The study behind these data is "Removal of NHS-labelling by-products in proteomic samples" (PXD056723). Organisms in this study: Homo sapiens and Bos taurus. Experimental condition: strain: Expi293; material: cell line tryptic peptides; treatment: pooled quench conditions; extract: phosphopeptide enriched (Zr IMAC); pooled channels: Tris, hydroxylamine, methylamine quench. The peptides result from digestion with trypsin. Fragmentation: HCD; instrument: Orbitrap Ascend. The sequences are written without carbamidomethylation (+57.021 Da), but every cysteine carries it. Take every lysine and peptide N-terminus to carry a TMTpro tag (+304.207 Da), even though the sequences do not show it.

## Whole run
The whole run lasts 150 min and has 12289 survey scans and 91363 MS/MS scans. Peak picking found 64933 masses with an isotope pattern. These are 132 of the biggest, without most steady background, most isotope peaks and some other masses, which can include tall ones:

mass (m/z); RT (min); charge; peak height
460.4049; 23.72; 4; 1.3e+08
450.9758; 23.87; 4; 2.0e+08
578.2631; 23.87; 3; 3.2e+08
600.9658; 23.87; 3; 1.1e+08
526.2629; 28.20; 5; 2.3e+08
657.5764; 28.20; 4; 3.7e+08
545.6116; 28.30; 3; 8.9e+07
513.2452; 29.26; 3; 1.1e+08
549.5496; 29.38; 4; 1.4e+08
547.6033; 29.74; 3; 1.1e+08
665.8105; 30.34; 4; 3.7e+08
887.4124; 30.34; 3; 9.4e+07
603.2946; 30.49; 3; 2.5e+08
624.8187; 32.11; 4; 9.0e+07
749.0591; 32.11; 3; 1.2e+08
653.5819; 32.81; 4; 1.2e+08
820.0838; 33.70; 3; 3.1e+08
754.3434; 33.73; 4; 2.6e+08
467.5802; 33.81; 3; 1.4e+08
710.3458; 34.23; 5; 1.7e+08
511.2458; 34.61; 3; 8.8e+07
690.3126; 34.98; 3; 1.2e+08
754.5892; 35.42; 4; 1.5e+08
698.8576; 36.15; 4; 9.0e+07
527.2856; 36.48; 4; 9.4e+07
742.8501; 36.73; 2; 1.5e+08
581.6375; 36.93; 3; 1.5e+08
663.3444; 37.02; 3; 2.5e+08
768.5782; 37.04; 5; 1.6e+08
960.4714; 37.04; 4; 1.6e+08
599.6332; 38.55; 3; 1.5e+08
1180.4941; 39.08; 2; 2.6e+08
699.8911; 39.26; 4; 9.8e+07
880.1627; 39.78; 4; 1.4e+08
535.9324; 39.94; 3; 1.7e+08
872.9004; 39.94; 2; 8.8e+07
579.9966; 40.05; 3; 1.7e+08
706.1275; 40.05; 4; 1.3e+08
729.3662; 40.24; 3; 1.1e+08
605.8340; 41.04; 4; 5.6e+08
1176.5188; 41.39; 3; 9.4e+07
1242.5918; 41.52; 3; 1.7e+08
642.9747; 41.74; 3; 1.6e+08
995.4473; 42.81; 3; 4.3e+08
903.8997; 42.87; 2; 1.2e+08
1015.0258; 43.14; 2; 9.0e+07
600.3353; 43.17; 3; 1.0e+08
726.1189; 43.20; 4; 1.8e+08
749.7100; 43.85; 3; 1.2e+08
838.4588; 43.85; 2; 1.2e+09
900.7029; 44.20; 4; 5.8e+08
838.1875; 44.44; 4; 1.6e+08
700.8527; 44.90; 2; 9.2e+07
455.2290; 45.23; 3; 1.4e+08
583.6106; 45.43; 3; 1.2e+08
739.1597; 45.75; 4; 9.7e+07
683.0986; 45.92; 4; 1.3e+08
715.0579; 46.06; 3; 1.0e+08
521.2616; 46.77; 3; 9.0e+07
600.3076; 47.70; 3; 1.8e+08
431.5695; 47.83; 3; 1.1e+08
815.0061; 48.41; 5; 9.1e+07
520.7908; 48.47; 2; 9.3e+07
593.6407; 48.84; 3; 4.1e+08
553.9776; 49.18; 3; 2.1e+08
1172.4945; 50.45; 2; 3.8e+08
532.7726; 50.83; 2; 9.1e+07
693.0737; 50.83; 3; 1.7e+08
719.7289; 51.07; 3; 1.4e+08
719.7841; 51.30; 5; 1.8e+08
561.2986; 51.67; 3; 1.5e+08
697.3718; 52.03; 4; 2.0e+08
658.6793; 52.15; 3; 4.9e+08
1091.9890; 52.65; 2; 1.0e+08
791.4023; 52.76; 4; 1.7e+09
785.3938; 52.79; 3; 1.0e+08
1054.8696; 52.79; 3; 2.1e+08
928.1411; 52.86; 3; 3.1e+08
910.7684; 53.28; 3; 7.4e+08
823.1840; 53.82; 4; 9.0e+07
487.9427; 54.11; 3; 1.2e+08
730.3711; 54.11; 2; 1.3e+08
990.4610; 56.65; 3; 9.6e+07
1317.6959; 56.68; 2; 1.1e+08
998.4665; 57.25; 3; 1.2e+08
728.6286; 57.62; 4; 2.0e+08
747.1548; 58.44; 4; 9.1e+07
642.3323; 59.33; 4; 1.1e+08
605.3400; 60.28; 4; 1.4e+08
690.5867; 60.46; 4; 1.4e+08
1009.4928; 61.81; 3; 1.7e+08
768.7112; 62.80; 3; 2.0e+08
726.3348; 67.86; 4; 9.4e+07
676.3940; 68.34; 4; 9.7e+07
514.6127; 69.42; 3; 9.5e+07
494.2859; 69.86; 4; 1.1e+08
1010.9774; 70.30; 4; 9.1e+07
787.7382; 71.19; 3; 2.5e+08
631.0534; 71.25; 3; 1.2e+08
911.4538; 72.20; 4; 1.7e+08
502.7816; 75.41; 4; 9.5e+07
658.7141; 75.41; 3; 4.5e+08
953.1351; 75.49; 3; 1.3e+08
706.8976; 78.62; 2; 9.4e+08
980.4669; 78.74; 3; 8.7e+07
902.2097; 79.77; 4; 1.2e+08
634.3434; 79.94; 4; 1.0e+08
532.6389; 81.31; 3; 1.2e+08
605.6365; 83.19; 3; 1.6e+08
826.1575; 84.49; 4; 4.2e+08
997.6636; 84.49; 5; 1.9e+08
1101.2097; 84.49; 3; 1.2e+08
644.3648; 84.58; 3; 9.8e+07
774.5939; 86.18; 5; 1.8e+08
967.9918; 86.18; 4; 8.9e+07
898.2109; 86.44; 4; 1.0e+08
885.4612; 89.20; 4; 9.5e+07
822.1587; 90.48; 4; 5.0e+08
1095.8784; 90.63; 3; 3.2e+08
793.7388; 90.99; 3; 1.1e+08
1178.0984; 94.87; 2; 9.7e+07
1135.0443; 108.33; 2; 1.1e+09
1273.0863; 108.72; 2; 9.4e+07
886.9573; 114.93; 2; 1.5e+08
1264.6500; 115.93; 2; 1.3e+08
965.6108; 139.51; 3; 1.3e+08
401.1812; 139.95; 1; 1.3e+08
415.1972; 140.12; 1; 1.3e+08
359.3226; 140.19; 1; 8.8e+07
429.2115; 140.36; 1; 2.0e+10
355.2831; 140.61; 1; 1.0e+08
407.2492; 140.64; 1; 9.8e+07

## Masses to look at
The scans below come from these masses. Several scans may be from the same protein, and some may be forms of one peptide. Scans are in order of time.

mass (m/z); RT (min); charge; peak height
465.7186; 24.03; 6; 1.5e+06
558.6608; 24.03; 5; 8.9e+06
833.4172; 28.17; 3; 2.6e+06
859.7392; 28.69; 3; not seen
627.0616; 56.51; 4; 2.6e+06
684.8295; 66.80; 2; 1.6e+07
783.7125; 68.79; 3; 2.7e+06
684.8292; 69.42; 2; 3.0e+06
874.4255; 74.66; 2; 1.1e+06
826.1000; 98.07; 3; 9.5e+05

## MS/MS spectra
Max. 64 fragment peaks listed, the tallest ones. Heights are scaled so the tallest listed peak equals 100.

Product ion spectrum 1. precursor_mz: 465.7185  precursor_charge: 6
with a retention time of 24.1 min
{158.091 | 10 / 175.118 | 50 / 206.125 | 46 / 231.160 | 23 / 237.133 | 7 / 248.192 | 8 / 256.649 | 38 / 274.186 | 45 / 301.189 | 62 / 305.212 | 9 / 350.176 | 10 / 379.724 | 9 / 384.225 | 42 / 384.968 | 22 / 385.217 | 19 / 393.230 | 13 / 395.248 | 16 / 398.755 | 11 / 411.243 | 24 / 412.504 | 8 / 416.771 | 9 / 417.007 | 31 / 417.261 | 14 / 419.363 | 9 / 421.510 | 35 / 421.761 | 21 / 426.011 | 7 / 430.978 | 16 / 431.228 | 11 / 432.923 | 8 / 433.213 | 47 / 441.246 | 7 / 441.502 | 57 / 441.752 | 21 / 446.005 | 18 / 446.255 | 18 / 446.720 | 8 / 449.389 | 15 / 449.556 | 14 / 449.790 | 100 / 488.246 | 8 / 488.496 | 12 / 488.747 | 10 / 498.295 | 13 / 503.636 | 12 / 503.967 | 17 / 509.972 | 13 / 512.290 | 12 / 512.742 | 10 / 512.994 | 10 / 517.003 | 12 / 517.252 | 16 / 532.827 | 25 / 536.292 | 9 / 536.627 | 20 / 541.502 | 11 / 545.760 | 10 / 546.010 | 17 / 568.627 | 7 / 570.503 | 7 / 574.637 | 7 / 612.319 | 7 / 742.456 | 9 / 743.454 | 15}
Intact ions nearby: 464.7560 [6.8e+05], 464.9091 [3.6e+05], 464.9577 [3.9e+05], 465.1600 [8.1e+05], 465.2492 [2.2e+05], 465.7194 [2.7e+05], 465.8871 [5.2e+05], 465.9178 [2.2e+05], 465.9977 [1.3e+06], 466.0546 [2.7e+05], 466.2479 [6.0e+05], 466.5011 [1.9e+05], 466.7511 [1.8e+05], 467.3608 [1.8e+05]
Leading candidate: RVPRPPEREDS[+79.9663]DNDDDTHVR, probability 85%; else RVPRPPEREDSDNDDDT[+79.9663]HVR, probability 5%
Peak annotations for the leading candidate:
158.091,y1-NH3
175.118,y1
206.125,y3²⁺
231.160,b1²⁺
256.649,y4²⁺
274.186,y2
305.212,cleaved tag
393.230,y3-H2O
398.755,b4-NH3²⁺
411.243,y3
449.389,prec-H3PO4⁶⁺
449.556,prec-H3PO4⁶⁺ 13C
512.290,y4

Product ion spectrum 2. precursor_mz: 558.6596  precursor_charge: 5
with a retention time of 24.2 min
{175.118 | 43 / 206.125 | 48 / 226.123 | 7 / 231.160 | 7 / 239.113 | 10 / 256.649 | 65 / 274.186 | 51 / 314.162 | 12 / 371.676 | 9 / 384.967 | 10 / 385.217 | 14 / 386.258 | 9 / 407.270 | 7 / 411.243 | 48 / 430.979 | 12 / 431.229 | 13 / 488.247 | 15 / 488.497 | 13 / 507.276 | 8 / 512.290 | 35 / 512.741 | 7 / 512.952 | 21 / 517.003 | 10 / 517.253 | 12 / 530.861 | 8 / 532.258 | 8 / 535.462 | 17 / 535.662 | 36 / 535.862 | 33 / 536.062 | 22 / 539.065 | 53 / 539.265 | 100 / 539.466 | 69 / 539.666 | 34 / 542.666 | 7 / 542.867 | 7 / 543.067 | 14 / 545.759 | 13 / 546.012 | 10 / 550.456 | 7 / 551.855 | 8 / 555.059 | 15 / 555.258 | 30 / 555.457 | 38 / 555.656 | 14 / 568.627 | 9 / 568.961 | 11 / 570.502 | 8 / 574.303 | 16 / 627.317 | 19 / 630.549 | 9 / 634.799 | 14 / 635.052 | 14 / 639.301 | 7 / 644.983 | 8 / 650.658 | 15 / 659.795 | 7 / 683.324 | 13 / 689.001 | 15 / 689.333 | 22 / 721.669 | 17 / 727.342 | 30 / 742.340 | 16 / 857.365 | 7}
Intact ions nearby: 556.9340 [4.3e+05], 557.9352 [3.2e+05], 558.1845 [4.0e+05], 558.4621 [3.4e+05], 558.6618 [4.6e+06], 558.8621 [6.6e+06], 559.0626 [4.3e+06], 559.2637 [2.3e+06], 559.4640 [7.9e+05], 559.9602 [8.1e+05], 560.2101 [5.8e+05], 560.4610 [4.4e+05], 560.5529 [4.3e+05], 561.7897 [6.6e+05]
Same neutral mass as scan 1, at another charge and at about the same time. Shared peaks include scan 1's b1²⁺, y1, y2, y3, y3²⁺, y4 and y4²⁺.
Leading candidate: RVPRPPEREDS[+79.9663]DNDDDTHVR, probability 99%
Peak annotations:
175.118,y1
206.125,y3²⁺
231.160,b1²⁺
239.113,int TH
256.649,y4²⁺
274.186,y2
314.162,y5²⁺
371.676,y6²⁺
407.270,b4²⁺
411.243,y3
512.290,y4
512.952,b10³⁺
539.065,prec-H3PO4⁵⁺
539.265,prec-H3PO4⁵⁺ 13C
539.466,prec-H3PO4⁵⁺ 13C2
539.666,prec-H3PO4⁵⁺ 13C3
555.059,prec-H2O⁵⁺
555.258,prec-NH3⁵⁺
555.457,prec-NH3⁵⁺ 13C
555.656,prec-NH3⁵⁺ 13C2
627.317,y5
644.983,b13³⁺
683.324,b14³⁺
742.340,y6
857.365,y7

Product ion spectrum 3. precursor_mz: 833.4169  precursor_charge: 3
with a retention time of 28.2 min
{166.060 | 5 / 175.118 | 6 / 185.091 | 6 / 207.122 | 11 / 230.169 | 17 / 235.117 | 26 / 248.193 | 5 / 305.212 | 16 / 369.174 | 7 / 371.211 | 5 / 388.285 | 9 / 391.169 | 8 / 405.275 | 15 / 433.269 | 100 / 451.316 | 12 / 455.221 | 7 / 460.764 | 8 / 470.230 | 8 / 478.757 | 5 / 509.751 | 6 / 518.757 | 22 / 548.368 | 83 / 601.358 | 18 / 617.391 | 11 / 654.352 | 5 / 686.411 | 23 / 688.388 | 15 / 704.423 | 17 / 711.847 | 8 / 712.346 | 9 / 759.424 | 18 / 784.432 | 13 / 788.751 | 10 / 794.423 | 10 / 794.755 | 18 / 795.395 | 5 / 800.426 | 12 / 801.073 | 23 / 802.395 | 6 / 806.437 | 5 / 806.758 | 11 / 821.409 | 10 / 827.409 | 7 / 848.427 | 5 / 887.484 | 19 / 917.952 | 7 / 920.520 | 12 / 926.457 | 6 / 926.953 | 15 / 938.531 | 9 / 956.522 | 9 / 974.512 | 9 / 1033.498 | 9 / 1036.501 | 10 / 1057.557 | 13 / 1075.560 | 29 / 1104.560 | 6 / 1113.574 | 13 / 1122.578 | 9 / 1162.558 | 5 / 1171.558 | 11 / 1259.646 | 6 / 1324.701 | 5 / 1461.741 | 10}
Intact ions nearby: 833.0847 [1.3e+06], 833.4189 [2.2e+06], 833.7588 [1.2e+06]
Leading candidate: QPASAQSTPSTTPHSS[+79.9663]PK at M+1, probability 95%
Peak annotations:
185.091,int PS
207.122,int PH-CO
235.117,int PH
305.212,cleaved tag
405.275,a1
433.269,b1
451.316,y1
455.221,int PASAQ
470.230,y5²⁺
509.751,y6-H2O²⁺
518.757,y6²⁺
548.368,y2
601.358,b3
617.391,y3-H3PO4
688.388,b4
704.423,y4-H3PO4
711.847,y10²⁺
712.346,y10²⁺ 13C
759.424,b5
800.426,prec-H3PO4³⁺
802.395,y4
827.409,prec-NH3³⁺
848.427,b14²⁺
887.484,b6
926.457,b16-H3PO4²⁺
926.953,b16-H3PO4²⁺ 13C
938.531,y6-H3PO4
974.512,b7
1036.501,y6
1057.557,b8-H2O
1075.560,b8
1259.646,b10
1324.701,y10-H3PO4
1461.741,b12

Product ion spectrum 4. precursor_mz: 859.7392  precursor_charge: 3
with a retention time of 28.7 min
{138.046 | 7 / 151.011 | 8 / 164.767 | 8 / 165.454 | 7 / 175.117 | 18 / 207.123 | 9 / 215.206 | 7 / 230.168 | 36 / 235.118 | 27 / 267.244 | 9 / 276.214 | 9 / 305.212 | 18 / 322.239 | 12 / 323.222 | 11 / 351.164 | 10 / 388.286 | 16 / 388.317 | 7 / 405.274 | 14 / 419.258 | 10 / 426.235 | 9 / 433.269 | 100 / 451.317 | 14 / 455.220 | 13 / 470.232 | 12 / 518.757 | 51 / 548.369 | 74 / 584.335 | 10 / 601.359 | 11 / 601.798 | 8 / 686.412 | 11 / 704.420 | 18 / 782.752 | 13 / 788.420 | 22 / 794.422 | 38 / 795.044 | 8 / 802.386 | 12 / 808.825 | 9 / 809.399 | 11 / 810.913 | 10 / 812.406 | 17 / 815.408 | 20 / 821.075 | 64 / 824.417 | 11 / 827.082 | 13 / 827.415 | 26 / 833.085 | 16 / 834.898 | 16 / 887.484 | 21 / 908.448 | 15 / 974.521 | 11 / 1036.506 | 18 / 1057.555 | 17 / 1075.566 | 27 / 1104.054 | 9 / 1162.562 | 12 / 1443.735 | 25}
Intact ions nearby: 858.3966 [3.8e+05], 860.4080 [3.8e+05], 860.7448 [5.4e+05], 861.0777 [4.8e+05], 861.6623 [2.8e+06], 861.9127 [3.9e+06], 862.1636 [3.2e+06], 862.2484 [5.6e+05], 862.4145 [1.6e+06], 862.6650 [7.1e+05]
Leading candidate: QPASAQSTPSTT[+79.9663]PHSS[+79.9663]PK, probability 35%; else QPASAQSTPS[+79.9663]TTPHSS[+79.9663]PK, probability 30%; else QPASAQSTPST[+79.9663]TPHSS[+79.9663]PK, probability 10%; else QPASAQSTPSTT[+79.9663]PHS[+79.9663]SPK, probability 10%; else none of these, probability 15%
Peak annotations for the leading candidate:
207.123,int PH-CO
235.118,int PH
305.212,cleaved tag
405.274,a1
433.269,b1
451.317,y1
455.220,int PASAQ
470.232,y5²⁺
518.757,y6²⁺
548.369,y2
584.335,b3-NH3
601.359,b3
704.420,y4-H3PO4
827.082,prec-H3PO4³⁺
827.415,prec-H3PO4³⁺ 13C
887.484,b6
974.521,b7
1036.506,y6
1057.555,b8-H2O
1075.566,b8
1443.735,b12-H3PO4

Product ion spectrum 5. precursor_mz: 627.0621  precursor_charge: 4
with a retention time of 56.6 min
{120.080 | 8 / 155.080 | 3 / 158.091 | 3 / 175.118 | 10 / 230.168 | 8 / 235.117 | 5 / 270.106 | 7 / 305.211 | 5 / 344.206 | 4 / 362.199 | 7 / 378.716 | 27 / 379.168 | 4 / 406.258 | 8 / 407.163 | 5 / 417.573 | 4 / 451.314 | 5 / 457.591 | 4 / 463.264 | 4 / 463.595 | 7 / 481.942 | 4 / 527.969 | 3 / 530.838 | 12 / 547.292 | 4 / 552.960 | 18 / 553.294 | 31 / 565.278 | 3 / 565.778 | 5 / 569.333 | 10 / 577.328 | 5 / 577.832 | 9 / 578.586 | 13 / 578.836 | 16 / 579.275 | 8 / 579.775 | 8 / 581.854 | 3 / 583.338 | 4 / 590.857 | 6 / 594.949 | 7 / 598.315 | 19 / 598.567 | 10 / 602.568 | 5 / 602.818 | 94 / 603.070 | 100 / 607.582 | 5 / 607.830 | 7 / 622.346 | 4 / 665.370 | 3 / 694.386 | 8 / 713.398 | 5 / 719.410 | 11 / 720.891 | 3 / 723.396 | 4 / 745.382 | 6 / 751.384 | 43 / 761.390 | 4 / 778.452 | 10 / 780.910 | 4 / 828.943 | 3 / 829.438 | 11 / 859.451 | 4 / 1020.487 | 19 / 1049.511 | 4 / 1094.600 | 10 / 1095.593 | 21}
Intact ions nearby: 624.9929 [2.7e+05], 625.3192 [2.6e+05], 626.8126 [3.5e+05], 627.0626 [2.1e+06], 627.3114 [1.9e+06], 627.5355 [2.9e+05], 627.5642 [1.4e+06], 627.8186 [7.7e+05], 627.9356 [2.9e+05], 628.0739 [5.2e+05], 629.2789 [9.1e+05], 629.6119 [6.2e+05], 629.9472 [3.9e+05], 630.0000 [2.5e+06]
Leading candidate: TFS[+79.9663]EPGDHPGMLTSGKR, probability 90%
Peak annotations:
120.080,F immonium
158.091,y1-NH3
175.118,y1
270.106,int PGD
305.211,cleaved tag
406.258,b1
407.163,int PGDH
417.573,y9³⁺
463.264,y10³⁺
552.960,y13³⁺
553.294,y13³⁺ 13C
577.328,y8²⁺
579.275,b8-H3PO4²⁺
579.775,b8-H3PO4²⁺ 13C
602.568,prec-H3PO4⁴⁺
622.346,b3-H3PO4
694.386,y10²⁺
751.384,b4-H3PO4
828.943,y13²⁺
1020.487,b7-H3PO4

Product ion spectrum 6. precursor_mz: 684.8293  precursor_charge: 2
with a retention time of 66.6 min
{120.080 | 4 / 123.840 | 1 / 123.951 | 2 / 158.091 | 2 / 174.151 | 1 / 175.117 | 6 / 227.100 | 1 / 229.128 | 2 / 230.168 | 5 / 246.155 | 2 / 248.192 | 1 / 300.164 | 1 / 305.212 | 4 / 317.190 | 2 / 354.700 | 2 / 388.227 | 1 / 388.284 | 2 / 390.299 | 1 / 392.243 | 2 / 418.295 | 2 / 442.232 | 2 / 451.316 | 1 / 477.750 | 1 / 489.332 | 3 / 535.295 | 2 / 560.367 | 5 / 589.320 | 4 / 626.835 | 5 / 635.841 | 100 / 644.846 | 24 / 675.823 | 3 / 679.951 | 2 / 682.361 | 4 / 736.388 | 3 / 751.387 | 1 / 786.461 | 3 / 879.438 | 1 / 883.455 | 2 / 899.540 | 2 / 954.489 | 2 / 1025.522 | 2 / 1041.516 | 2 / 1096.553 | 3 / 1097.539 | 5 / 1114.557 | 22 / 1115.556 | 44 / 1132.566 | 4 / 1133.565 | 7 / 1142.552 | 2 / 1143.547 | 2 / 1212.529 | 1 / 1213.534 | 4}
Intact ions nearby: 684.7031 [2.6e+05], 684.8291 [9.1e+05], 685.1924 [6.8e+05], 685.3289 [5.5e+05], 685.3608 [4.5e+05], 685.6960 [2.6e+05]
Leading candidate: SQS[+79.9663]FFAAAR, probability 98%
Peak annotations:
120.080,F immonium
158.091,y1-NH3
175.117,y1
229.128,y2-NH3
246.155,y2
300.164,y3-NH3
305.212,cleaved tag
317.190,y3
388.227,y4
392.243,b1
535.295,y5
589.320,b3-H3PO4
635.841,prec-H3PO4²⁺
675.823,prec-H2O²⁺
682.361,y6
736.388,b4-H3PO4
751.387,y7-H3PO4
879.438,y8-H3PO4
883.455,b5-H3PO4
954.489,b6-H3PO4
1025.522,b7-H3PO4

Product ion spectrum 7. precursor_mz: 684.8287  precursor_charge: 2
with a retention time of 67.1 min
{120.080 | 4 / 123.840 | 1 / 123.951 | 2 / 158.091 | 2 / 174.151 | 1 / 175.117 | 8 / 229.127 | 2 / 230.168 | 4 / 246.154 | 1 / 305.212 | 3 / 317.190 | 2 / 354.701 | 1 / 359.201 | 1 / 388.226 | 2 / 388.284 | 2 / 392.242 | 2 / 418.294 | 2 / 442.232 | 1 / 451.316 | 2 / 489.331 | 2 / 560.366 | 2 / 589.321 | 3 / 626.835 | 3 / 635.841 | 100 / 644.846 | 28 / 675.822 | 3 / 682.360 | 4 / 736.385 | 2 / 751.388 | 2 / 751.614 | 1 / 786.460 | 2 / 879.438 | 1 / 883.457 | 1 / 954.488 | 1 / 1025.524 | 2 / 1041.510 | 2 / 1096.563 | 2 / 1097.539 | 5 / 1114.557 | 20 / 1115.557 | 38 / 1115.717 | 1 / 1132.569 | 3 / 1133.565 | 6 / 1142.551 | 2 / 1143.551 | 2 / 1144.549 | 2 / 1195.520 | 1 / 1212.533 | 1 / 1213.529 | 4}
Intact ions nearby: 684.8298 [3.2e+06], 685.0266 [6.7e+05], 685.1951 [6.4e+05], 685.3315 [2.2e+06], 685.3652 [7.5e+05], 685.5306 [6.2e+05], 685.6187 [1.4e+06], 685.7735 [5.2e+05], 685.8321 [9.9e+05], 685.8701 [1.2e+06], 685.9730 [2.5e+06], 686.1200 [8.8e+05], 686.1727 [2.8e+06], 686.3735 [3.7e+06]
Same precursor as scan 6 and at about the same time. The peaks in common include that scan's b1, y1, y2, y3, y4 and y6.
Leading candidate: SQS[+79.9663]FFAAAR, probability 98%
Peak annotations:
120.080,F immonium
158.091,y1-NH3
175.117,y1
229.127,y2-NH3
246.154,y2
305.212,cleaved tag
317.190,y3
388.226,y4
392.242,b1
589.321,b3-H3PO4
635.841,prec-H3PO4²⁺
675.822,prec-H2O²⁺
682.360,y6
736.385,b4-H3PO4
751.388,y7-H3PO4
879.438,y8-H3PO4
883.457,b5-H3PO4
954.488,b6-H3PO4
1025.524,b7-H3PO4
1096.563,b8-H3PO4

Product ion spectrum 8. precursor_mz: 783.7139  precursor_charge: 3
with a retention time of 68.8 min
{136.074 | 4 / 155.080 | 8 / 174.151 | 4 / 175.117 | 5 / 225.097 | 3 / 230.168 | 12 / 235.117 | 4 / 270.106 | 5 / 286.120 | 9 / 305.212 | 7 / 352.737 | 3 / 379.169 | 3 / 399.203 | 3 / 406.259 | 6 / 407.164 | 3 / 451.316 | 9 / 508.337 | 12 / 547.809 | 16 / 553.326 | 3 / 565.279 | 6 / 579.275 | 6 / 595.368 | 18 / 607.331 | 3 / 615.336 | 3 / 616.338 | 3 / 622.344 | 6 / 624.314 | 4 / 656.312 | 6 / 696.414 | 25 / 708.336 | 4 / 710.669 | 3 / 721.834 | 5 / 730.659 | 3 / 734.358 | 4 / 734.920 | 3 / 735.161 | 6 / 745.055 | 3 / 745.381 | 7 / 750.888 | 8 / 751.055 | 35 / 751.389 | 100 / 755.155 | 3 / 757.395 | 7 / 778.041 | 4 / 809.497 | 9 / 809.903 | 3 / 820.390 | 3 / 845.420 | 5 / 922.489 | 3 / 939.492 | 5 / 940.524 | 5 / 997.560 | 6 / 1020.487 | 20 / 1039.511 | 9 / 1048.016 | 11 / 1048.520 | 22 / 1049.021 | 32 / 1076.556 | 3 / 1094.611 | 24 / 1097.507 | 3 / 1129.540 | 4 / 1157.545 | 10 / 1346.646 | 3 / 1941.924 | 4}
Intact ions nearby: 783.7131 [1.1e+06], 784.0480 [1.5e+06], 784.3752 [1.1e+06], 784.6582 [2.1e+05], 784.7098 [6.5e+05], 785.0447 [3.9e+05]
Relative to scan 5, this peptide measures about 156.10 Da lighter. Shared peaks include scan 5's b1. Shifted by that mass, divided by the ion's charge: that scan's y10²⁺ to 616.338 (y9²⁺ here), y13²⁺ to 750.888 (y12²⁺ here).
Leading candidate: TFS[+79.9663]EPGDHPGMLTSGK, probability 99%
Peak annotations:
155.080,int PG
235.117,int HP
270.106,int PGD
286.120,int PGM
305.212,cleaved tag
399.203,int PGML
406.259,b1
407.164,int PGDH
451.316,y1
508.337,y2
547.809,y8²⁺
553.326,b2
579.275,b8-H3PO4²⁺
595.368,y3
607.331,y9-H2O²⁺
616.338,y9²⁺
622.344,b3-H3PO4
656.312,b10-H3PO4²⁺
696.414,y4
721.834,b11-H3PO4²⁺
750.888,y12²⁺
751.055,prec-H3PO4³⁺
751.389,b4-H3PO4
778.041,prec-NH3³⁺
809.497,y5
997.560,y7
1020.487,b7-H3PO4
1094.611,y8
1157.545,b8-H3PO4

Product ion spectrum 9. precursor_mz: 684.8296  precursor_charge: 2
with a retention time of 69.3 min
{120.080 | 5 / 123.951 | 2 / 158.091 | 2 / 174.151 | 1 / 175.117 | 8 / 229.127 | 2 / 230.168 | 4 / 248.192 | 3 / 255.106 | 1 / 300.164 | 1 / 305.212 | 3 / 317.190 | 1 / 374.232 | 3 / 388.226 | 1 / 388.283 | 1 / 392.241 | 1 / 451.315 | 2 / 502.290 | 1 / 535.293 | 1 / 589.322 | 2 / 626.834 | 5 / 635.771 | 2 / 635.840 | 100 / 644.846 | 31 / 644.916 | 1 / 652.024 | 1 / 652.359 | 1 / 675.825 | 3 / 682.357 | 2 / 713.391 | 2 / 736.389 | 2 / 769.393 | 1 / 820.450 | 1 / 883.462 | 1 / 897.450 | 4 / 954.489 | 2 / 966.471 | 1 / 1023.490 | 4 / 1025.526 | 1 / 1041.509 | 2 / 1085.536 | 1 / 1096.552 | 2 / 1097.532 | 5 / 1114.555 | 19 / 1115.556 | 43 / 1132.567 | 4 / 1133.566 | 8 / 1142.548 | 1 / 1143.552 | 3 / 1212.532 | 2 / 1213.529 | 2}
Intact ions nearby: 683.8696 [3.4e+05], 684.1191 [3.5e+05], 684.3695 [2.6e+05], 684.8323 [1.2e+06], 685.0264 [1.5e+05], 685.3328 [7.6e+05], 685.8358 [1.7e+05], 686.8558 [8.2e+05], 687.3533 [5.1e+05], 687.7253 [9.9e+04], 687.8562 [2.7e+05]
Same precursor as scan 6, but 3 min later. A modification may sit on another residue here, which would move the fragments between the two sites. Recurring here: scan 6's y1, y3, y4, y5 and y6.
Leading candidate: S[+79.9663]QSFFAAAR, probability 98%
Peak annotations:
120.080,F immonium
158.091,y1-NH3
175.117,y1
229.127,y2-NH3
300.164,y3-NH3
305.212,cleaved tag
317.190,y3
388.226,y4
502.290,b2-H3PO4
535.293,y5
589.322,b3-H3PO4
635.840,prec-H3PO4²⁺
675.825,prec-H2O²⁺
682.357,y6
736.389,b4-H3PO4
769.393,y7
883.462,b5-H3PO4
897.450,y8
954.489,b6-H3PO4
1025.526,b7-H3PO4

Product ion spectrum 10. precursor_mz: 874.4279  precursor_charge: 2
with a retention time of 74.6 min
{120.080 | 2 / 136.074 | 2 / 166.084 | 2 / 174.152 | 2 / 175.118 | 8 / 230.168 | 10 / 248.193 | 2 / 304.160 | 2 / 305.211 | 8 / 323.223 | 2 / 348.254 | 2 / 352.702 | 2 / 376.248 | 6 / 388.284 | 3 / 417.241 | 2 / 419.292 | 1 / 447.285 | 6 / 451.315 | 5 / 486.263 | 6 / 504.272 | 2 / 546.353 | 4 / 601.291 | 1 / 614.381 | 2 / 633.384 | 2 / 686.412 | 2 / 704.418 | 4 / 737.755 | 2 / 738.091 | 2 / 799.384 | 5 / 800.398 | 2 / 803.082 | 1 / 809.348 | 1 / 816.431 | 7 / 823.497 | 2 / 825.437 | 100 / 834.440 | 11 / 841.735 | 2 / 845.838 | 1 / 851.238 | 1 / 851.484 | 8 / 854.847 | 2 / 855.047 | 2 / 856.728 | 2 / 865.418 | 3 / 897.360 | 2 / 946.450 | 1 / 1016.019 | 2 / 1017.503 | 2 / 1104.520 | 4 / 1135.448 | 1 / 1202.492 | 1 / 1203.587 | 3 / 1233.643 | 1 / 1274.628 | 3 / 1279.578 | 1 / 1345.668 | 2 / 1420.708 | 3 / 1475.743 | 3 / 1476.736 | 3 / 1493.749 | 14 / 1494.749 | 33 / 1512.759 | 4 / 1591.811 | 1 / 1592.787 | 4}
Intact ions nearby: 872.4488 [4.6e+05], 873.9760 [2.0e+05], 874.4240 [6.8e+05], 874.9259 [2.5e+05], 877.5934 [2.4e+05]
Leading candidate: AAVSAFPTDS[+79.9663]LER, probability 85%; else AAVSAFPT[+79.9663]DSLER, probability 15%
Peak annotations for the leading candidate:
120.080,F immonium
175.118,y1
304.160,y2
305.211,cleaved tag
348.254,a1
376.248,b1
417.241,y3
419.292,a2
447.285,b2
486.263,y4-H3PO4
546.353,b3
601.291,y5-H3PO4
633.384,b4
686.412,b5-H2O
704.418,b5
799.384,y7-H3PO4
823.497,a6
825.437,prec-H3PO4²⁺
851.484,b6
865.418,prec-H2O²⁺
897.360,y7
946.450,y8-H3PO4
1017.503,y9-H3PO4
1104.520,y10-H3PO4
1202.492,y10
1203.587,y11-H3PO4
1233.643,b10-H3PO4
1274.628,y12-H3PO4
1475.743,b12-H3PO4
1476.736,b12-H3PO4 13C

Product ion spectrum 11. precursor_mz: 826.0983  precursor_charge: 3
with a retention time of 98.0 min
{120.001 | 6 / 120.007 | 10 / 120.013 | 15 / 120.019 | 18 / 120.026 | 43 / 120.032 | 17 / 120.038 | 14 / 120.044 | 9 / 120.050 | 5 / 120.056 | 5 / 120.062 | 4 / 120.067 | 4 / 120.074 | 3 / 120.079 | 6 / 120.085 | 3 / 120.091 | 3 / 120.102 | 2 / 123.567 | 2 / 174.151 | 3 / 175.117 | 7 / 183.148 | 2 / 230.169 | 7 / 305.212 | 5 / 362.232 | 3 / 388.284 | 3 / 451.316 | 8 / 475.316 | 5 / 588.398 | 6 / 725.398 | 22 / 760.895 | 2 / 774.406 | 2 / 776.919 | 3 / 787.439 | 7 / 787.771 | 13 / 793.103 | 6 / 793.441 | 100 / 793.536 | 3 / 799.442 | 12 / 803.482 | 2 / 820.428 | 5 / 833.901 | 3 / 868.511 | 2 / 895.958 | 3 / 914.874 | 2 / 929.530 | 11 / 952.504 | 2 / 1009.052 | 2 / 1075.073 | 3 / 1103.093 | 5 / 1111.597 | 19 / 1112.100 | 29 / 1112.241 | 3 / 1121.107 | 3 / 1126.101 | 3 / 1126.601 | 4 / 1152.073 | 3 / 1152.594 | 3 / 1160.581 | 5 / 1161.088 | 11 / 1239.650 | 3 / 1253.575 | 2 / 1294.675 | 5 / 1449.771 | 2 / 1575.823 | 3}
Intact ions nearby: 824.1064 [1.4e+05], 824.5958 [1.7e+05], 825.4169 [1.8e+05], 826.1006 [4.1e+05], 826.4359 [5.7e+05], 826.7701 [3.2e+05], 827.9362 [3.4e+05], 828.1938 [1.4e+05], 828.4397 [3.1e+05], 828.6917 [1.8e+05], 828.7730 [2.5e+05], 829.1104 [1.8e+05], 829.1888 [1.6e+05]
Leading candidate: GLLSQGS[+79.9663]PLSWEETKR, probability 90%
Peak annotations:
175.117,y1
305.212,cleaved tag
362.232,b1
475.316,b2
588.398,b3
725.398,y9²⁺
793.441,prec-H3PO4³⁺
803.482,b5
820.428,prec-NH3³⁺
895.958,y13-H3PO4²⁺
929.530,b7-H3PO4
952.504,y14-H3PO4²⁺
1009.052,y15-H3PO4²⁺
1239.650,y7
1575.823,y11-H3PO4

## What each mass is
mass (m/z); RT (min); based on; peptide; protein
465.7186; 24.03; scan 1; RVPRPPEREDS[+79.9663]DNDDDTHVR (site uncertain); IRS4
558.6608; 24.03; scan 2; RVPRPPEREDS[+79.9663]DNDDDTHVR; IRS4
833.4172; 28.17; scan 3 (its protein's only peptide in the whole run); QPASAQSTPSTTPHSS[+79.9663]PK at M+1; KIAA1191 (rests on one peptide)
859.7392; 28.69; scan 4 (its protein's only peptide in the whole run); QPASAQSTPSTT[+79.9663]PHSS[+79.9663]PK (site uncertain); KIAA1191 (rests on one peptide)
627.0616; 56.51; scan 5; TFS[+79.9663]EPGDHPGMLTSGKR; UCK1 (or a close relative)
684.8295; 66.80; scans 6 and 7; SQS[+79.9663]FFAAAR; IRS4
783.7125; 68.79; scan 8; TFS[+79.9663]EPGDHPGMLTSGK; UCK1 (or a close relative)
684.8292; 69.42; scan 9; S[+79.9663]QSFFAAAR; IRS4
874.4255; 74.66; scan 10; AAVSAFPTDS[+79.9663]LER (site uncertain); IRS4
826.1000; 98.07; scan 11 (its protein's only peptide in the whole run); GLLSQGS[+79.9663]PLSWEETKR; GCLC (rests on one peptide)

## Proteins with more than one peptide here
- Scans 1, 2, 6, 7, 9 and 10: 3 peptides of Insulin receptor substrate 4 (IRS4, O14654). These scans cover residues 1089-1110 and 1221-1240 of its 1257 residues.
- Scans 5 and 8: 2 peptides of Isoform 4 of Uridine-cytidine kinase 1 (UCK1, Q9HA47-4). These scans cover residues 256-272 of its 282 residues. Each could also come from a close relative.